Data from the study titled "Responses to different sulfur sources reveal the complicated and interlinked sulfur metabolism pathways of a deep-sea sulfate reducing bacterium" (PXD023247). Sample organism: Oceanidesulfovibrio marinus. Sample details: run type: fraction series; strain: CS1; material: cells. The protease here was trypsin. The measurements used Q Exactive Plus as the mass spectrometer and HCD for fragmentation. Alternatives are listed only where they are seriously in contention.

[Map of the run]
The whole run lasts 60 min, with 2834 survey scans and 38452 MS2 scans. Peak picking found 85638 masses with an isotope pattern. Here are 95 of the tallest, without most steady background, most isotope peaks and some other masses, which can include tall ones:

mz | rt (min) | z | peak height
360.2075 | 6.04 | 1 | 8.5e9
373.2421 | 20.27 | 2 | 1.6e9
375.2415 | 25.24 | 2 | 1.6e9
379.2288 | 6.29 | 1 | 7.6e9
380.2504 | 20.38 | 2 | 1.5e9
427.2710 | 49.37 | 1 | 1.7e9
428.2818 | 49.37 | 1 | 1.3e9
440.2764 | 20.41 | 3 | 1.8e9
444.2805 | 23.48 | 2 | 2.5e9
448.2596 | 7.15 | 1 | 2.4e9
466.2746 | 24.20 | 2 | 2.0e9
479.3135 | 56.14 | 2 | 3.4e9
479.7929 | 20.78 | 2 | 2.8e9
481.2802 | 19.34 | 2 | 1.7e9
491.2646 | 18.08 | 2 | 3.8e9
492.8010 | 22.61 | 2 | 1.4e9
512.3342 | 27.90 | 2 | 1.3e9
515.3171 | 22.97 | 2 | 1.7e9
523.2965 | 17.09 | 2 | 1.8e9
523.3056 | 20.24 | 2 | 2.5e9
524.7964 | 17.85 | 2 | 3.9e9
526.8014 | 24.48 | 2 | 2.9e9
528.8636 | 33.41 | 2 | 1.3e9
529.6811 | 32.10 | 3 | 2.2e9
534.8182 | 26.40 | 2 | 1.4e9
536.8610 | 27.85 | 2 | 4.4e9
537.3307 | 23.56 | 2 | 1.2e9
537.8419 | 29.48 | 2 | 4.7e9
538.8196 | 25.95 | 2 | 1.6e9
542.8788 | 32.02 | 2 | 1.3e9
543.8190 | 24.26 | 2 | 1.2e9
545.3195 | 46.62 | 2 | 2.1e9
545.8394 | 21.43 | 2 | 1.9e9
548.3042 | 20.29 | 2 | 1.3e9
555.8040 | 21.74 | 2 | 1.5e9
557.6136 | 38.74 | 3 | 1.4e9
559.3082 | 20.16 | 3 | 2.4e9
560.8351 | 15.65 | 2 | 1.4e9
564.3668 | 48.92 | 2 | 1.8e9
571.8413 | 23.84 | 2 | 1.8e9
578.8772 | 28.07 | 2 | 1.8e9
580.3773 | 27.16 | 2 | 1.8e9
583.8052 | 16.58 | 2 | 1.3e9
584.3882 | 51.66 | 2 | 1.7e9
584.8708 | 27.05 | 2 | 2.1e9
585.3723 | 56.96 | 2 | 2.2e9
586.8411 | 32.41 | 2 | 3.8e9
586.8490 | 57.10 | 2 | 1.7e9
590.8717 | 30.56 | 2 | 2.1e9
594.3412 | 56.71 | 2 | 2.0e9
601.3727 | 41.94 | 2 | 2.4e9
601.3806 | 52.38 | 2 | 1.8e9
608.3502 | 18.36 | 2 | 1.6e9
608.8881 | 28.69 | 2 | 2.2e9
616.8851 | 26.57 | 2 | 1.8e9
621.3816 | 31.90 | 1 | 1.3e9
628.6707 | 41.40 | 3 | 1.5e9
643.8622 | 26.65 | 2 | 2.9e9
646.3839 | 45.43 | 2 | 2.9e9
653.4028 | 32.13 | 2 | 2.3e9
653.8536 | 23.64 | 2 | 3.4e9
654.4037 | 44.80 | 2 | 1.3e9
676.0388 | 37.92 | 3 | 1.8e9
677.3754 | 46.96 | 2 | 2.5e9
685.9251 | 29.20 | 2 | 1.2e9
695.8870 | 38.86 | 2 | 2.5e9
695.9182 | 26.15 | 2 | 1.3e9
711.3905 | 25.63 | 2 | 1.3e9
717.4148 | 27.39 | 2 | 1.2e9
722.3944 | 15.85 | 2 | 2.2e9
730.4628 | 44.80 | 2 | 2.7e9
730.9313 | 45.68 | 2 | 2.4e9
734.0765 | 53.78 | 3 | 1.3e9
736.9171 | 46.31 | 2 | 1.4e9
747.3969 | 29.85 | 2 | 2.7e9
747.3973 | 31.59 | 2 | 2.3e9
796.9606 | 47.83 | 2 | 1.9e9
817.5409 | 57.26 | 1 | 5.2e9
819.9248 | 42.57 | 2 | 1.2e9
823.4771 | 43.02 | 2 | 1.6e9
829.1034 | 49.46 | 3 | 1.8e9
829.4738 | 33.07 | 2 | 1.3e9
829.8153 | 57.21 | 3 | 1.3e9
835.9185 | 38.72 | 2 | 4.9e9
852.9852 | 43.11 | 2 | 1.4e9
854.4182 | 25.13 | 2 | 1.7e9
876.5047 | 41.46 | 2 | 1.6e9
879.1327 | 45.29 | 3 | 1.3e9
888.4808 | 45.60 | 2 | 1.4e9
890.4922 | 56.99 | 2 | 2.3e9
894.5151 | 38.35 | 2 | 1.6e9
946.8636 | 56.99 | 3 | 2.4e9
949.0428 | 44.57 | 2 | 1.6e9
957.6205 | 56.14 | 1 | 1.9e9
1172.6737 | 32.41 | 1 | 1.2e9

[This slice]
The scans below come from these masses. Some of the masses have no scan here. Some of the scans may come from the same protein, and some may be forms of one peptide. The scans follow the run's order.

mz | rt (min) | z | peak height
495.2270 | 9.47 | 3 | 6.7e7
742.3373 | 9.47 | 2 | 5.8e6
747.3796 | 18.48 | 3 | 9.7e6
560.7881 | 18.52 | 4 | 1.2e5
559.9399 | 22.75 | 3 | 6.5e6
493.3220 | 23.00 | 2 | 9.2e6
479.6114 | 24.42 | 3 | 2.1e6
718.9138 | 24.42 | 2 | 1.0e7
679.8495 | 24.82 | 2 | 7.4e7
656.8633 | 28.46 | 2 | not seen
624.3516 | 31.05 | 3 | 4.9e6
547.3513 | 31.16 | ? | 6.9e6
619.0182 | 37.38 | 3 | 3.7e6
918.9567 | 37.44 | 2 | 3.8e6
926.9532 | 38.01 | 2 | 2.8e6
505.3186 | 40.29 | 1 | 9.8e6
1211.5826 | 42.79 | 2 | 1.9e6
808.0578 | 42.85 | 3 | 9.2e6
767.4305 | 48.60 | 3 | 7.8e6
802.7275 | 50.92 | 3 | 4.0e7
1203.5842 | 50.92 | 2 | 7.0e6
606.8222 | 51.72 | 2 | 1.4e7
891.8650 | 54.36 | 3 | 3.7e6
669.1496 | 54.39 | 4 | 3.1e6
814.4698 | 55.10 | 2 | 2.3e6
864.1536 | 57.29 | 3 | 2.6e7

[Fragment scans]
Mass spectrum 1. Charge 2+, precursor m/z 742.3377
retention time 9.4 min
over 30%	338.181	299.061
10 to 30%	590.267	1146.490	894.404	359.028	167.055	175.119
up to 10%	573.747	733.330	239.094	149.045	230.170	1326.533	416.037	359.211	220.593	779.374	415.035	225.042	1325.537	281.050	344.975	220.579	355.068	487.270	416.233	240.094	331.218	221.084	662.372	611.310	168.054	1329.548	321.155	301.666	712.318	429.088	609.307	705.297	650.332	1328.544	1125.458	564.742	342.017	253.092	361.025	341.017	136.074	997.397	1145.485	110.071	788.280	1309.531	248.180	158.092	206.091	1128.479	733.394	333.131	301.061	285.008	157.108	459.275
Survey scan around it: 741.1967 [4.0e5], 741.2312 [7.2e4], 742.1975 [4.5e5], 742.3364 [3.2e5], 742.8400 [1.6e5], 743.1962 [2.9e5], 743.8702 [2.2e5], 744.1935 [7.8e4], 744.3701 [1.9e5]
Explained peaks: y1 +R 175.119, y2 +Y 338.181, y4 +HD 590.267, y5 +D 705.297, y7 +YE 997.397, y9 +GA 1125.458, b1 +[TMT6plex]-E 359.211, b2 +G 416.233, b3 +A 487.270, b4 +Y 650.332, b5 +E 779.374, b6 +D 894.404, b8 +HD 1146.490, b8++ 573.747, y1-H2O 157.108, y1-NH3 158.092, y2-NH3 321.155, b8-H2O 1128.479, b8-H2O++ 564.742, a1 331.218, a3 459.275, parent-H2O++ 733.330, int DH 253.092, H immonium 110.071, Y immonium 136.074, tag ion 230.170
Rank 1: [TMT6plex]-EGAYEDHDYR (prob. 99%)
From: Class I SAM-dependent methyltransferase (E8L03_19635, A0ABX6NLR6)

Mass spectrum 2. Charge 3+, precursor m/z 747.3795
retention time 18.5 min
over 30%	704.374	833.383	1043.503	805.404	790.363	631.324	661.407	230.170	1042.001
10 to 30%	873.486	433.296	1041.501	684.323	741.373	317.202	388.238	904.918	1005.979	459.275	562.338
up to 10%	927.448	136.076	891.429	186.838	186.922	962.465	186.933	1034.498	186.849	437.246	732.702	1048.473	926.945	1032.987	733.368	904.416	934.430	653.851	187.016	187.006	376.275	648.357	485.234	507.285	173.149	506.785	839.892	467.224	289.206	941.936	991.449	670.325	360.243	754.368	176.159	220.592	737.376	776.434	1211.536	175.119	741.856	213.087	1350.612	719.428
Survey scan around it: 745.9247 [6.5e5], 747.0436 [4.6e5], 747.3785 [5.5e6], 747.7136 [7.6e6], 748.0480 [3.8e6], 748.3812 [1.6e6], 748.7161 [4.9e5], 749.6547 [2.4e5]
Explained peaks: y1 +K[TMT6plex] 376.275, y2 +G 433.296, y3 +E 562.338, y4 +V 661.407, y5 +D 776.434, y6 +P 873.486, y6++ 437.246, y10++ 653.851, y11++ +T 704.374, y13++ +SD 805.404, y15++ +GD 891.429, y16++ +A 926.945, y17++ +A 962.465, b1 +[TMT6plex]-S 317.202, b2 +A 388.238, b3 +A 459.275, b5 +GD 631.324, b7 +SD 833.383, b8 +T 934.430, b9 +G 991.449, b10 +G 1048.473, b11 +Y 1211.536, b12++ +R 684.323, b14++ +PD 790.363, b15++ +V 839.892, b16++ +E 904.416, y7-NH3++ 506.785, b12-NH3 1350.612, a1 289.206, a2 360.243, parent-H2O+++ 741.373, int PD 213.087, Y immonium 136.076, tag ion 230.170, y7-NH3++ iso1 507.285, y16++ iso1 927.448
Rank 1: [TMT6plex]-SAAGDSDTGGYRPDVEGK[TMT6plex] (prob. 99%)
From: Uncharacterized protein (DQK91_01040, A0A6P1ZL82)

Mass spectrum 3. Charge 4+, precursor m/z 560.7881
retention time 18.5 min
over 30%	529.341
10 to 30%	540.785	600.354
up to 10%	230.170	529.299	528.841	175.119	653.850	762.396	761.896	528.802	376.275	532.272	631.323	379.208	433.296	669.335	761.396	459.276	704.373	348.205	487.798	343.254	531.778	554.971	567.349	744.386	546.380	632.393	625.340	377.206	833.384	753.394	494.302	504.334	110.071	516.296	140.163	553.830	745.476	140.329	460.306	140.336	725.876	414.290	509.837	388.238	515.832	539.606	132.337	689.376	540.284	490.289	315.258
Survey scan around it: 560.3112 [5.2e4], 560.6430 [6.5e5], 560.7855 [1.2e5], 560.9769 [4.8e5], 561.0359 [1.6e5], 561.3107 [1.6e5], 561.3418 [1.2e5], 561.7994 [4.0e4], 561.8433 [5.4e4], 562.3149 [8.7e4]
Same neutral mass as scan 2, in a different charge state and at about the same time. Shared peaks include that scan's b2, b3, b5, b7, y1, y2, y10++ and y11++.
Explained peaks: y1 +K[TMT6plex] 376.275, y2 +G 433.296, y9++ 625.340, y10++ +G 653.850, y11++ +T 704.373, b2 +[TMT6plex]-SA 388.238, b3 +A 459.276, b4 +G 516.296, b5 +D 631.323, b7 +SD 833.384, tag ion 230.170
Rank 1: [TMT6plex]-SAAGDSDTGGYRPDVEGK[TMT6plex] (prob. 90%)
From: Uncharacterized protein (DQK91_01040, A0A6P1ZL82)

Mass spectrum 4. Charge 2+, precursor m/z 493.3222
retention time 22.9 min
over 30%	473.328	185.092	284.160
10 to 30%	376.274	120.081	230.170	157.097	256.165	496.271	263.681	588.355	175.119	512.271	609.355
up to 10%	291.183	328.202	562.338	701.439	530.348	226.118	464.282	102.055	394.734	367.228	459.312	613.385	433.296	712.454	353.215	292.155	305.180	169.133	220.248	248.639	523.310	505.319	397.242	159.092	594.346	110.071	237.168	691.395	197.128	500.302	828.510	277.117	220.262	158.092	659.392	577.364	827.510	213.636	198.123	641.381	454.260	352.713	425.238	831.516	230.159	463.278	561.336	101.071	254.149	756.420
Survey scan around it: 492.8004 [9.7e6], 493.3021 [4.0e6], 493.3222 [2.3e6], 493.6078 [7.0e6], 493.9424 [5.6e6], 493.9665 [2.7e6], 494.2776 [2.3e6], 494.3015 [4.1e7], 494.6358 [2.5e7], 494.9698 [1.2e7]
Explained peaks: y1 +R 175.119, b3 +[TMT6plex]-NGV 500.302, b4 +I 613.385, b5 +V 712.454, y1-NH3 158.092, tag ion 230.170
Rank 1: [TMT6plex]-NGVIVVR (prob. 45%)
From: Anti-sigma factor antagonist (E8L03_19980, A0ABX6NLF7), if the peptide is right

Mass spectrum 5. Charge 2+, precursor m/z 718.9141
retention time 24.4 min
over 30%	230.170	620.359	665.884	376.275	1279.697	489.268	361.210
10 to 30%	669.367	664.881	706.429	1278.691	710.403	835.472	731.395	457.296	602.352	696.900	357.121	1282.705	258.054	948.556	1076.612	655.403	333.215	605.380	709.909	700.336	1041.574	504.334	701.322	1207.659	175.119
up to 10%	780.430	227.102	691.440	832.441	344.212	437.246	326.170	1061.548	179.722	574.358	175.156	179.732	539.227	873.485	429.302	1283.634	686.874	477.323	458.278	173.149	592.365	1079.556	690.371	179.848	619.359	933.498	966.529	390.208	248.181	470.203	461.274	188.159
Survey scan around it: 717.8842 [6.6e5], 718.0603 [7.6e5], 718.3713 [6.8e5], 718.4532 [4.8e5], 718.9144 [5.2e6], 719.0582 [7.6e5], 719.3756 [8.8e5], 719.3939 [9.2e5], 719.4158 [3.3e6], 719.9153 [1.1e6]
Explained peaks: y1 +K[TMT6plex] 376.275, y2 +Q 504.334, y3 +T 605.380, y4 +T 706.429, y5 +E 835.472, y6 +I 948.556, y7 +Q 1076.612, b1 +[TMT6plex]-M 361.210, b2 +Q 489.268, b3 +I 602.352, b4 +E 731.395, b5 +T 832.441, b6 +T 933.498, b7 +Q 1061.548, a1 333.215, a2 461.274, a3 574.358, parent-H2O++ 709.909, parent-NH3++ 710.403, tag ion 230.170
Rank 1: [TMT6plex]-MQIETTQK[TMT6plex] (prob. 99%)
From: Anti-sigma factor antagonist (E8L03_19980, A0ABX6NLF7)

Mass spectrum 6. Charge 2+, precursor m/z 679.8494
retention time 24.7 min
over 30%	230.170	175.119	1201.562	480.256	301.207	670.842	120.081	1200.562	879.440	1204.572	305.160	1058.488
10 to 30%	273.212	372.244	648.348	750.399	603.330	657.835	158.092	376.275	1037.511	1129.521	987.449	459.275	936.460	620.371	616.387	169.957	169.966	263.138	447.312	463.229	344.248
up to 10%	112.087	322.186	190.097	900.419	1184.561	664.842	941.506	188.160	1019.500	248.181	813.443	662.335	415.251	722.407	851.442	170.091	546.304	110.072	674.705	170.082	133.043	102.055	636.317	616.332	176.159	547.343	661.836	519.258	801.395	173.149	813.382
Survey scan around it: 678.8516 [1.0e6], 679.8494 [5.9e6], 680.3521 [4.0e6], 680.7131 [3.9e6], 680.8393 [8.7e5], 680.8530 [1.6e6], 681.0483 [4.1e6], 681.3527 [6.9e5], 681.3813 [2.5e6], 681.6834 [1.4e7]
Explained peaks: y1 +R 175.119, y2 +F 322.186, y4 +GT 480.256, y7 +GFE 813.382, y8 +S 900.419, y9 +S 987.449, y10 +A 1058.488, b1 +[TMT6plex]-A 301.207, b2 +A 372.244, b3 +S 459.275, b4 +S 546.304, b5 +G 603.330, b6 +F 750.399, b7 +E 879.440, b8 +G 936.460, b9 +T 1037.511, y1-NH3 158.092, y2-NH3 305.160, y4-NH3 463.229, b9-H2O 1019.500, a1 273.212, a2 344.248, a6 722.407, a7 851.442, parent-H2O++ 670.842, E immonium 102.055, R-NH3 immonium 112.087, F immonium 120.081, tag ion 230.170
Rank 1: [TMT6plex]-AASSGFEGTFR (prob. 99%)
From: Yip1 domain-containing protein (DQK91_00285, A0A6P1ZKS0)

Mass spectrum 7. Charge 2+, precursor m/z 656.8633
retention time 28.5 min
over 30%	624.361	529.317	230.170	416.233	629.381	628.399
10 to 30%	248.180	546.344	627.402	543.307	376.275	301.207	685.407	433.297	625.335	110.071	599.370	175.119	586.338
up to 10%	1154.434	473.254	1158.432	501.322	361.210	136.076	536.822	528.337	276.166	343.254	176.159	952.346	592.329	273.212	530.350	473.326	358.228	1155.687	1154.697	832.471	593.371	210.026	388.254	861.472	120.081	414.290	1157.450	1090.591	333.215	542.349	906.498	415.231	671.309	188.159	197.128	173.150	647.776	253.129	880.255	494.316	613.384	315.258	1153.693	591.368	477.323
Explained peaks: none
Rank 1: unidentified

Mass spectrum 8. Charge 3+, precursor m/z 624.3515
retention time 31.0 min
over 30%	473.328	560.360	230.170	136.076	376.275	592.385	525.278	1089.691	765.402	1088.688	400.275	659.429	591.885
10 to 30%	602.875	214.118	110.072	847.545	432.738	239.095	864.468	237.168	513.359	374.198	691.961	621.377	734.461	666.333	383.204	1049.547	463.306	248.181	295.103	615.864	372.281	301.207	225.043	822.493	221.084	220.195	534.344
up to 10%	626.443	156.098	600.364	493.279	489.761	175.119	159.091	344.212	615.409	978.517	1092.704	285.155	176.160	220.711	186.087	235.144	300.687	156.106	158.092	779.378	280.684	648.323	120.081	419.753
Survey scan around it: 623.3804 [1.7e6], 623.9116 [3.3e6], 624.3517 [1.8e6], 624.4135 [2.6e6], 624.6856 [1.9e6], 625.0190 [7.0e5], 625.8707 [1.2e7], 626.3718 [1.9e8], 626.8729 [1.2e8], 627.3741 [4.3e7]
Explained peaks: y1 +K[TMT6plex] 376.275, y2 +P 473.328, y2++ 237.168, y3 +S 560.360, y3++ 280.684, y4 +V 659.429, y5 +Y 822.493, b4 666.333, b5 +V 765.402, b6 +V 864.468, b7 +N 978.517, b8 +A 1049.547, b4-H2O 648.323, int VNA 285.155, Y immonium 136.076, tag ion 230.170
Rank 1: [TMT6plex]-M[Oxidation]STTVVNAYVSPK[TMT6plex] (prob. 99%)
From: Hydantoinase/oxoprolinase family protein (E8L03_14585, A0ABX6NHG3)

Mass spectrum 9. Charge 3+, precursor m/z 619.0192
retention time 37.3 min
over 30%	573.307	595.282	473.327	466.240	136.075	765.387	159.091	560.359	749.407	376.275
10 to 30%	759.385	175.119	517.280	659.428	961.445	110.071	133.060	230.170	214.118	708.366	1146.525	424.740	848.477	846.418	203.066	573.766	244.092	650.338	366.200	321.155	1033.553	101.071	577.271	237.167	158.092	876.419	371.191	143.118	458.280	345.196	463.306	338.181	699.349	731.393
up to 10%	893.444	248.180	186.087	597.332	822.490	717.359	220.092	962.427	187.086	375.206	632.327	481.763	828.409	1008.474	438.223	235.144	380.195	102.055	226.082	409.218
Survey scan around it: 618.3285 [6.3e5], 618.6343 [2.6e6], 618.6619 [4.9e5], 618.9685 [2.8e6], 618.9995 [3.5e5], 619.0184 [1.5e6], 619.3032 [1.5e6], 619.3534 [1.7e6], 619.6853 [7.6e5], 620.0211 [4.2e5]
Against scan 8, the neutral mass is about 16.00 Da lighter. Shared peaks include that scan's y1, y2, y2++, y3, y4 and y5. Moved by the same mass: that scan's b4 to 650.338, b5 to 749.407, b6 to 848.477, b8 to 1033.553.
Explained peaks: y1 +K[TMT6plex] 376.275, y2 +P 473.327, y2++ 237.167, y3 +S 560.359, y4 +V 659.428, y5 +Y 822.490, b4 650.338, b5 +V 749.407, b6 +V 848.477, b8 +NA 1033.553, b4-H2O 632.327, b5-H2O 731.393, Y immonium 136.075, tag ion 230.170
Rank 1: [TMT6plex]-MSTTVVNAYVSPK[TMT6plex] (prob. 99%)
From: Hydantoinase/oxoprolinase family protein (E8L03_14585, A0ABX6NHG3)
Probable second peptide in the scan: [TMT6plex]-DLDWSDQGIEGAYR (3+, m/z 618.63): y1 175.119, y2 338.181, y3 409.218, b2 458.280, y4 466.240, b3 573.307, y5 595.282, y6 708.366, b4 759.385, y7 765.387, b5 846.418, y8 893.444, b6 961.445, y9 1008.474, b8 1146.525

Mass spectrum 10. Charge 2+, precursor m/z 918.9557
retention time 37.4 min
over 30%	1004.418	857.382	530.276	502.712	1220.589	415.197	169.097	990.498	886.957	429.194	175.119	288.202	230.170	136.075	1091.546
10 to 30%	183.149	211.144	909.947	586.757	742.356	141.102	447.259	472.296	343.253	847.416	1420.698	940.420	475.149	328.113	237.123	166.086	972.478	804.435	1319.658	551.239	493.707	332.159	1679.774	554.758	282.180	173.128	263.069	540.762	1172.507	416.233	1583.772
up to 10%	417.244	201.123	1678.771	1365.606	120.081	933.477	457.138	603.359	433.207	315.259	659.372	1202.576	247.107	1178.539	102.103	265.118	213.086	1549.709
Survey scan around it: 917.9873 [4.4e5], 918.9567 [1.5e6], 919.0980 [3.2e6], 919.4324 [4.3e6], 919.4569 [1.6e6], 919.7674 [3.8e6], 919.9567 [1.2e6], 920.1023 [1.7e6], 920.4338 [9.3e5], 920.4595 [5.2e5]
Explained peaks: y1 +R 175.119, y2 +L 288.202, y3 +E 417.244, y5 +LE 659.372, y11 1365.606, b1 +[TMT6plex]-L 343.253, b2 +E 472.296, b6 847.416, b8 +W[Oxidation]E 1178.539, b11 +LEE 1549.709, y7-H2O 972.478, a1 315.259, parent-H2O++ 909.947, tag ion 230.170
Rank 1: [TMT6plex]-LEGTGC[Carbamidomethyl]W[Oxidation]ELEELR (prob. 75%)
From: Class I SAM-dependent methyltransferase (E8L03_19635, A0ABX6NLR6), if the peptide is right

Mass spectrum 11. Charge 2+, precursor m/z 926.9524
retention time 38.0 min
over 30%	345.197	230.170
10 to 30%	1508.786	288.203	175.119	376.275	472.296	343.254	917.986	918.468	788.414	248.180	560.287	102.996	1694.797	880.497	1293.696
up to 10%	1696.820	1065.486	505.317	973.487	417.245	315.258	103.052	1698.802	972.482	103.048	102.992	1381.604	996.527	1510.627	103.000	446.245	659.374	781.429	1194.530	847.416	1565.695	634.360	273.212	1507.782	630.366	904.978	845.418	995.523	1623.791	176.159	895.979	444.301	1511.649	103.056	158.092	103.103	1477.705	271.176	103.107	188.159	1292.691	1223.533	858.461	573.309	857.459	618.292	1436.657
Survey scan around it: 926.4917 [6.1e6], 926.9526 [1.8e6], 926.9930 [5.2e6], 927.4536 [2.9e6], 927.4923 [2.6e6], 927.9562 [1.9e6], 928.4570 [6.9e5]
Explained peaks: y1 +R 175.119, y2 +L 288.203, y3 +E 417.245, y5 +LE 659.374, y6 +E 788.414, y9 +GC[Carbamidomethyl]W[Dioxidation] 1223.533, y11 +GT 1381.604, b1 +[TMT6plex]-L 343.254, b2 +E 472.296, b4 +GT 630.366, b6 +GC[Carbamidomethyl] 847.416, b7 +W[Dioxidation] 1065.486, b8 +E 1194.530, b10 +LE 1436.657, b11 +E 1565.695, y1-NH3 158.092, y2-NH3 271.176, a1 315.258, a2 444.301, tag ion 230.170
Rank 1: [TMT6plex]-LEGTGC[Carbamidomethyl]W[Dioxidation]ELEELR (prob. 90%)
From: Class I SAM-dependent methyltransferase (E8L03_19635, A0ABX6NLR6)

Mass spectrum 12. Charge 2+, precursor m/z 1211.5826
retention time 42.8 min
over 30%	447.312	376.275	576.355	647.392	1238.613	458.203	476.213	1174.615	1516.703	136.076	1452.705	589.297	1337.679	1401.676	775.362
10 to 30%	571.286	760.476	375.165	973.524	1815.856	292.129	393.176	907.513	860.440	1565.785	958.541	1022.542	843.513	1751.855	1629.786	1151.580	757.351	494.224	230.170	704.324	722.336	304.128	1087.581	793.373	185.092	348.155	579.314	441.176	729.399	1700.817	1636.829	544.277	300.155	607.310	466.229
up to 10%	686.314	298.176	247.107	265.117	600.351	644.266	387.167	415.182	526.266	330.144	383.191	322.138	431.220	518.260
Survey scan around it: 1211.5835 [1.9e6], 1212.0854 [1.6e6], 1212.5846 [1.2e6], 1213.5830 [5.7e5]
Explained peaks: y1 +K[TMT6plex] 376.275, y2 +A 447.312, y3 +E 576.355, y4 +A 647.392, y5 +L 760.476, y6 +M[Oxidation] 907.513, y7 +D 1022.542, y8 +E 1151.580, y9 +S 1238.613, y10 +Y 1401.676, y11 +D 1516.703, y12 +L 1629.786, y13 +A 1700.817, y14 +D 1815.856, b3 +AGY 292.129, b4 +T 393.176, b5 +T 494.224, b6 +I 607.310, b7 +D 722.336, b8 +A 793.373, y6-CH4SO 843.513, y7-CH4SO 958.541, y8-CH4SO 1087.581, y9-CH4SO 1174.615, y10-CH4SO 1337.679, y11-CH4SO 1452.705, y12-CH4SO 1565.785, y13-CH4SO 1636.829, y14-CH4SO 1751.855, b4-H2O 375.165, b5-H2O 476.213, b6-H2O 589.297, b7-H2O 704.324, b8-H2O 775.362, a5 466.229, a6 579.314, int YT-H2O 247.107, int YT 265.117, int IDA 300.155, int GYT-H2O 304.128, int GYT 322.138, int DALD 415.182, Y immonium 136.076, tag ion 230.170
Rank 1: AGYTTIDALDYSEDM[Oxidation]LAEAK[TMT6plex] (prob. 99%)
From: Class I SAM-dependent methyltransferase (E8L03_19635, A0ABX6NLR6)

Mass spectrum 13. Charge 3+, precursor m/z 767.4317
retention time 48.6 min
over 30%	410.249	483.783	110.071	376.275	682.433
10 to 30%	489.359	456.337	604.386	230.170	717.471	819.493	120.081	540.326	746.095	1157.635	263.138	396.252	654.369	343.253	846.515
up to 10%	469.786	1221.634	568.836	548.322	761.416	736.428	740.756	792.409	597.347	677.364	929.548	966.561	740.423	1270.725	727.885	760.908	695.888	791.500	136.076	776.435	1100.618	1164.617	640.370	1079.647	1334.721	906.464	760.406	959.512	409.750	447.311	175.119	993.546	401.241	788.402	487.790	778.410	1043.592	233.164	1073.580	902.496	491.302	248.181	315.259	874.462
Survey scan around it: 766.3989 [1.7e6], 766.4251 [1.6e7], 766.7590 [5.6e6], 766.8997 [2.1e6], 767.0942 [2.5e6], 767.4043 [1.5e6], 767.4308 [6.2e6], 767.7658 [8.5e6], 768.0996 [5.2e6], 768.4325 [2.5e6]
Explained peaks: y1 +K[TMT6plex] 376.275, y2 +L 489.359, y3 +D 604.386, y4 +L 717.471, y5 +E 846.515, y6 +M[Oxidation] 993.546, y8 +GN 1164.617, y9 +G 1221.634, y10 +L 1334.721, b1 +[TMT6plex]-L 343.253, b2 +I 456.337, b4 +PE 682.433, b5 +H 819.493, b5++ 410.249, b6 +F 966.561, b6++ 483.783, b7 +L 1079.647, b7++ 540.326, b8++ +G 568.836, b9++ +G 597.347, b10++ +N 654.369, b11++ +M[Oxidation] 727.885, b12++ +E 792.409, b14++ +LD 906.464, y6-CH4SO 929.548, y7-CH4SO 1043.592, y8-CH4SO 1100.618, y9-CH4SO 1157.635, y10-CH4SO 1270.725, b5-H2O++ 401.241, a1 315.259, a5 791.500, parent-CH4SO+++ 746.095, H immonium 110.071, F immonium 120.081, tag ion 230.170
Rank 1: [TMT6plex]-LIPEHFLGGNM[Oxidation]ELDLK[TMT6plex] (prob. 99%)
From: Hydantoinase/oxoprolinase family protein (E8L03_14585, A0ABX6NHG3)

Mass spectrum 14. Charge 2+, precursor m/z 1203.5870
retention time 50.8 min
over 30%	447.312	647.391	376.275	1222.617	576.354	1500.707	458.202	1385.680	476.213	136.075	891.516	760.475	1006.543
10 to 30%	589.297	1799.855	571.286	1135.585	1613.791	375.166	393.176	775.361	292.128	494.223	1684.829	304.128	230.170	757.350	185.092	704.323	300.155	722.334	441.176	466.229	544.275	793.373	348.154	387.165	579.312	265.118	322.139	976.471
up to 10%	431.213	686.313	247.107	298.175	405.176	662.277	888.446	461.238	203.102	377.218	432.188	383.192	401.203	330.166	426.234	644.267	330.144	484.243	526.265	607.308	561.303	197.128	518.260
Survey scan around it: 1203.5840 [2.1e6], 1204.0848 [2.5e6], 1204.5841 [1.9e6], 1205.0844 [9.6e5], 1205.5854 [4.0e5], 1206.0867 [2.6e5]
Against scan 12, this peptide measures about 15.99 Da lighter. Recurring here: scan 12's b6, b7, b8, y1, y2, y3, y4 and y5. Moved by the same mass: that scan's y6 to 891.516, y7 to 1006.543, y8 to 1135.585, y9 to 1222.617, y10 to 1385.680.
Explained peaks: y1 +K[TMT6plex] 376.275, y2 +A 447.312, y3 +E 576.354, y4 +A 647.391, y5 +L 760.475, y6 +M 891.516, y7 +D 1006.543, y8 +E 1135.585, y9 +S 1222.617, y10 +Y 1385.680, y11 +D 1500.707, y12 +L 1613.791, y13 +A 1684.829, y14 +D 1799.855, b3 +AGY 292.128, b4 +T 393.176, b5 +T 494.223, b6 +I 607.308, b7 +D 722.334, b8 +A 793.373, b4-H2O 375.166, b5-H2O 476.213, b6-H2O 589.297, b7-H2O 704.323, b8-H2O 775.361, b9-H2O 888.446, a5 466.229, a6 579.312, int TT-H2O 185.092, int TT 203.102, int YT-H2O 247.107, int YT 265.118, int IDA 300.155, int GYT-H2O 304.128, int GYT 322.139, int TID 330.166, int TIDA 401.203, int TTID 431.213, Y immonium 136.075, tag ion 230.170
Rank 1: AGYTTIDALDYSEDMLAEAK[TMT6plex] (prob. 99%)
From: Class I SAM-dependent methyltransferase (E8L03_19635, A0ABX6NLR6)

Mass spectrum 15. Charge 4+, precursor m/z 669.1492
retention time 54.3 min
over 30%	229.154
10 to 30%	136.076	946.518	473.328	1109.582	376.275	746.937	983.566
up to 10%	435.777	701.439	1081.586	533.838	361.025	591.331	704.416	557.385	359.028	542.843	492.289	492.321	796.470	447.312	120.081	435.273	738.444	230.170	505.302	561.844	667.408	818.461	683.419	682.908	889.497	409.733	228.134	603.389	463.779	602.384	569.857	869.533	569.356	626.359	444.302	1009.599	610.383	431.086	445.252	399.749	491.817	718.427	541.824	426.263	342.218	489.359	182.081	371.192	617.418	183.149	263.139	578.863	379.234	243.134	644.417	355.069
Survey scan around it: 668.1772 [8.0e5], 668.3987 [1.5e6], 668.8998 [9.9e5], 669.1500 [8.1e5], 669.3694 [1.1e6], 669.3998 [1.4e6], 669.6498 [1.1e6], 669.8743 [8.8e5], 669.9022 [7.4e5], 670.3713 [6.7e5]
Explained peaks: y1 +K[TMT6plex] 376.275, y2 +P 473.328, y3 +H 610.383, y4 +G 667.408, y5 +A 738.444, y8 +GTL 1009.599, y8++ 505.302, y9++ +I 561.844, y10++ +E 626.359, y11++ +L 682.908, y12++ +A 718.427, y13++ +G 746.937, y14++ +V 796.470, b2 +[TMT6plex]-TI 444.302, b3 +L 557.385, b4 +S 644.417, b5 +G 701.439, b7 +PA 869.533, b9 +GG 983.566, int VGA 228.134, int GALE 371.192, tag ion 230.170
Rank 1: [TMT6plex]-TILSGPAGGVVGALEIGTLAGHPK[TMT6plex] (prob. 99%)
From: Hydantoinase/oxoprolinase family protein (E8L03_14585, A0ABX6NHG3)

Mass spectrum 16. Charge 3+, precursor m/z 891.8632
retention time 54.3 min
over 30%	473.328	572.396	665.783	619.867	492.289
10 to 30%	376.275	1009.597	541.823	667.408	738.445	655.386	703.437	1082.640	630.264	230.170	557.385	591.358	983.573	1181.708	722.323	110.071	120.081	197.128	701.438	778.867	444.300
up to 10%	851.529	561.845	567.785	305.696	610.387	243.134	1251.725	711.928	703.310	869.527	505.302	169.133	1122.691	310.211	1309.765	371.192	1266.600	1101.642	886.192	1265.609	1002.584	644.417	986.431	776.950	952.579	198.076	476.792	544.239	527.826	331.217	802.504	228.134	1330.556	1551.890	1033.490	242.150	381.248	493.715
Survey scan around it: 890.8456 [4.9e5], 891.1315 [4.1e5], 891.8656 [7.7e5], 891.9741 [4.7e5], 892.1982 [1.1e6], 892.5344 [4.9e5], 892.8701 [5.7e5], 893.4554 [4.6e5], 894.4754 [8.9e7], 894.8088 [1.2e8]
Same neutral mass as scan 15, in a different charge state and at about the same time. The peaks in common include that scan's y1, y2, y3, y4, y5, y8, y8++ and y9++.
Explained peaks: y1 +K[TMT6plex] 376.275, y2 +P 473.328, y3 +H 610.387, y3++ 305.696, y4 +G 667.408, y5 +A 738.445, y6 +L 851.529, y7 +T 952.579, y7++ 476.792, y8 +G 1009.597, y8++ 505.302, y9 +I 1122.691, y9++ 561.845, y10 +E 1251.725, b1 +[TMT6plex]-T 331.217, b2 +I 444.300, b3 +L 557.385, b4 +S 644.417, b5 +G 701.438, b7 +PA 869.527, b9 +GG 983.573, b10 +V 1082.640, b11 +V 1181.708, b13 +GA 1309.765, b15 +LE 1551.890, parent-NH3+++ 886.192, int VGA 228.134, int GAL 242.150, int LE 243.134, int GALE 371.192, H immonium 110.071, tag ion 230.170
Rank 1: [TMT6plex]-TILSGPAGGVVGALEIGTLAGHPK[TMT6plex] (prob. 99%)
From: Hydantoinase/oxoprolinase family protein (E8L03_14585, A0ABX6NHG3)

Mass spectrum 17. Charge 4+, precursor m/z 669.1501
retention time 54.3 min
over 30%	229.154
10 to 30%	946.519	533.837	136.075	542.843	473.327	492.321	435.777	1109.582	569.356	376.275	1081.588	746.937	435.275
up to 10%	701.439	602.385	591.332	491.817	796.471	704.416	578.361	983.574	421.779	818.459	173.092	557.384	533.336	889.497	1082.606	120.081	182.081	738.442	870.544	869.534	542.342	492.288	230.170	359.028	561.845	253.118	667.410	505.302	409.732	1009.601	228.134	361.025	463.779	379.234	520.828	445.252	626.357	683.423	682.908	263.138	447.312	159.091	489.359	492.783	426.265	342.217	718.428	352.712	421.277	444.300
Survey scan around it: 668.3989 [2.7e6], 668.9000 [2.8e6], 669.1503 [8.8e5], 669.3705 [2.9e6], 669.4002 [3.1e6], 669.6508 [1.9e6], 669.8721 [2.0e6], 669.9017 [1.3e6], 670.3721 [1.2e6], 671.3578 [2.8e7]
Same neutral mass as scan 16, in a different charge state and at about the same time. Recurring here: scan 16's b9, y1, y2, y4, y5, y8, y8++ and y9++.
Explained peaks: y1 +K[TMT6plex] 376.275, y2 +P 473.327, y4 +GH 667.410, y5 +A 738.442, y6++ +L 426.265, y8 +GT 1009.601, y8++ 505.302, y9++ +I 561.845, y10++ +E 626.357, y11++ +L 682.908, y12++ +A 718.428, y13++ +G 746.937, y14++ +V 796.471, b2 +[TMT6plex]-TI 444.300, b3 +L 557.384, b5 +SG 701.439, b7 +PA 869.534, b9 +GG 983.574, b5-H2O 683.423, int VGA 228.134, tag ion 230.170, b7 iso1 870.544
Rank 1: [TMT6plex]-TILSGPAGGVVGALEIGTLAGHPK[TMT6plex] (prob. 99%)
From: Hydantoinase/oxoprolinase family protein (E8L03_14585, A0ABX6NHG3)

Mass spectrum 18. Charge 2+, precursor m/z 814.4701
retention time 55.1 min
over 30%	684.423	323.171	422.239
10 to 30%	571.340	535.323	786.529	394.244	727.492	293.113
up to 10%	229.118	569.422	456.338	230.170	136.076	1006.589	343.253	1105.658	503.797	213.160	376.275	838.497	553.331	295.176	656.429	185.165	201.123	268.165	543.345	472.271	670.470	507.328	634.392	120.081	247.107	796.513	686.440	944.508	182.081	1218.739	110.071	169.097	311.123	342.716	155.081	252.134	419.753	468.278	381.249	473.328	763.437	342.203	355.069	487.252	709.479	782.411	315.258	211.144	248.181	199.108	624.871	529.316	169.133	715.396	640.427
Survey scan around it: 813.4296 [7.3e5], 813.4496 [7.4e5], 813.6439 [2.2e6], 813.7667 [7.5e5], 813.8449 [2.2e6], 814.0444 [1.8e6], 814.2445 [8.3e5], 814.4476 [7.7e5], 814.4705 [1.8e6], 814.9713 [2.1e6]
Explained peaks: y1 +Y 182.081, y2 +E 311.123, y9 944.508, b3 +[TMT6plex]-AGN 472.271, b4 +V 571.340, b5 +I 684.423, b7 +PG 838.497, b9 +PA 1006.589, b10 +V 1105.658, b11 +L 1218.739, y2-H2O 293.113, b4-H2O 553.331, a4 543.345, a5 656.429, int PGP 252.134, int IPG 268.165, int PGPA 323.171, int LVE 342.203, int PAVL 381.249, int PGPAV 422.239, int PGPAVL 535.323, Y immonium 136.076, tag ion 230.170
Rank 1: [TMT6plex]-AGNVIPGPAVLVEY (prob. 99%)
From: Hydantoinase/oxoprolinase family protein (E8L03_14585, A0ABX6NHG3)

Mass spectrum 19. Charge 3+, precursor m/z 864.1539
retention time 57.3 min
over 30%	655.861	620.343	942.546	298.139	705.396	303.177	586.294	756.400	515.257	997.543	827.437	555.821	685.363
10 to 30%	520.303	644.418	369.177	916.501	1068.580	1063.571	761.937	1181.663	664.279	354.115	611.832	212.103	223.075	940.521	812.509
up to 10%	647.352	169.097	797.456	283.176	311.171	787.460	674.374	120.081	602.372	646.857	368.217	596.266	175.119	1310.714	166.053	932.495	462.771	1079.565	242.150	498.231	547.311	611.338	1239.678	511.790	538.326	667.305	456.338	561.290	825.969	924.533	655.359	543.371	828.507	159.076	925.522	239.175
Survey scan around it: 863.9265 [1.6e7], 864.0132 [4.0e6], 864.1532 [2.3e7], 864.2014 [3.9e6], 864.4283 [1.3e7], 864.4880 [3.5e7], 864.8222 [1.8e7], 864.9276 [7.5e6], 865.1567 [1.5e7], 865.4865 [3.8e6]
Explained peaks: y1 +R 175.119, y3 +AG 303.177, y5 +PD 515.257, y6 +A 586.294, y7 +V 685.363, y8 +A 756.400, y9 +A 827.437, y10 +L 940.521, y11 +G 997.543, y12 +A 1068.580, y13 +L 1181.663, b2 +[TMT6plex]-LL 456.338, b3 +S 543.371, b4 +T 644.418, b6 +PS 828.507, b7 +N 942.546, b10 +PAE 1239.678, b11 +A 1310.714, y5-NH3 498.231, b7-H2O 924.533, b7-NH3 925.522, int PA 169.097, int NP 212.103, int LAG 242.150, int PAE 298.139, int PAEA 369.177, int PSNPAE 596.266
Rank 1: [TMT6plex]-LLSTPSNPAEAVLAGLAAVAPDAGR (prob. 99%)
From: Hydantoinase/oxoprolinase family protein (E8L03_14585, A0ABX6NHG3)

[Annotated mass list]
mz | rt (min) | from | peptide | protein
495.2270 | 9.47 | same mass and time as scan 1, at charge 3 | [TMT6plex]-EGAYEDHDYR | Class I SAM-dependent methyltransferase (A0ABX6NLR6)
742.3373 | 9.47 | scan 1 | [TMT6plex]-EGAYEDHDYR | Class I SAM-dependent methyltransferase (A0ABX6NLR6)
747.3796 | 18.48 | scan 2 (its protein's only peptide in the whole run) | [TMT6plex]-SAAGDSDTGGYRPDVEGK[TMT6plex] | Uncharacterized protein (A0A6P1ZL82) (rests on one peptide)
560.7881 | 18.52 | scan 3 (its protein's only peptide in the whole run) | [TMT6plex]-SAAGDSDTGGYRPDVEGK[TMT6plex] | Uncharacterized protein (A0A6P1ZL82) (rests on one peptide)
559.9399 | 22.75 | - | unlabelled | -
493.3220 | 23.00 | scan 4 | [TMT6plex]-NGVIVVR (only a guess) | Anti-sigma factor antagonist (A0ABX6NLF7), if the peptide is right
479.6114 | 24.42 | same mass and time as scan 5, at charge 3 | [TMT6plex]-MQIETTQK[TMT6plex] | Anti-sigma factor antagonist (A0ABX6NLF7)
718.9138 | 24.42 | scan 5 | [TMT6plex]-MQIETTQK[TMT6plex] | Anti-sigma factor antagonist (A0ABX6NLF7)
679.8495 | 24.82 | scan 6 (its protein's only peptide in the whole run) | [TMT6plex]-AASSGFEGTFR | Yip1 domain-containing protein (A0A6P1ZKS0) (rests on one peptide)
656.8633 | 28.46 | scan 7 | unlabelled | -
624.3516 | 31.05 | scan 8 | [TMT6plex]-M[Oxidation]STTVVNAYVSPK[TMT6plex] | Hydantoinase/oxoprolinase family protein (A0ABX6NHG3)
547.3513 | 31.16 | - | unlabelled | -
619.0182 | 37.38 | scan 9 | [TMT6plex]-MSTTVVNAYVSPK[TMT6plex] | Hydantoinase/oxoprolinase family protein (A0ABX6NHG3)
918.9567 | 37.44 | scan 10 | [TMT6plex]-LEGTGC[Carbamidomethyl]W[Oxidation]ELEELR (uncertain) | Class I SAM-dependent methyltransferase (A0ABX6NLR6), if the peptide is right
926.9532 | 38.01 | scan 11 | [TMT6plex]-LEGTGC[Carbamidomethyl]W[Dioxidation]ELEELR | Class I SAM-dependent methyltransferase (A0ABX6NLR6)
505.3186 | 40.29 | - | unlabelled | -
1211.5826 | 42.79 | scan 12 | AGYTTIDALDYSEDM[Oxidation]LAEAK[TMT6plex] | Class I SAM-dependent methyltransferase (A0ABX6NLR6)
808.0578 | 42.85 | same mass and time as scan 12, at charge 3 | AGYTTIDALDYSEDM[Oxidation]LAEAK[TMT6plex] | Class I SAM-dependent methyltransferase (A0ABX6NLR6)
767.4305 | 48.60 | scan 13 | [TMT6plex]-LIPEHFLGGNM[Oxidation]ELDLK[TMT6plex] | Hydantoinase/oxoprolinase family protein (A0ABX6NHG3)
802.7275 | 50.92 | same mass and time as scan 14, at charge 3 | AGYTTIDALDYSEDMLAEAK[TMT6plex] | Class I SAM-dependent methyltransferase (A0ABX6NLR6)
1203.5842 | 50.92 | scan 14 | AGYTTIDALDYSEDMLAEAK[TMT6plex] | Class I SAM-dependent methyltransferase (A0ABX6NLR6)
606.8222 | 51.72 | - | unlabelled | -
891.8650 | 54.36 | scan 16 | [TMT6plex]-TILSGPAGGVVGALEIGTLAGHPK[TMT6plex] | Hydantoinase/oxoprolinase family protein (A0ABX6NHG3)
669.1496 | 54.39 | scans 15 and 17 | [TMT6plex]-TILSGPAGGVVGALEIGTLAGHPK[TMT6plex] | Hydantoinase/oxoprolinase family protein (A0ABX6NHG3)
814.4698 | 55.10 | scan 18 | [TMT6plex]-AGNVIPGPAVLVEY | Hydantoinase/oxoprolinase family protein (A0ABX6NHG3)
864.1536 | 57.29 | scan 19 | [TMT6plex]-LLSTPSNPAEAVLAGLAAVAPDAGR | Hydantoinase/oxoprolinase family protein (A0ABX6NHG3)

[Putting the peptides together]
- Scans 1, 11, 12 and 14: 3 peptides of Class I SAM-dependent methyltransferase (E8L03_19635, A0ABX6NLR6). These scans cover residues 76-95, 157-166 and 172-184 of its 205 residues. Scan 10 may belong here too.
- Scans 8, 9, 13, 15, 16, 17, 18 and 19: 5 peptides of Hydantoinase/oxoprolinase family protein (E8L03_14585, A0ABX6NHG3). These scans cover residues 28-52, 193-205, 245-268, 361-376 and 625-638 of its 663 residues.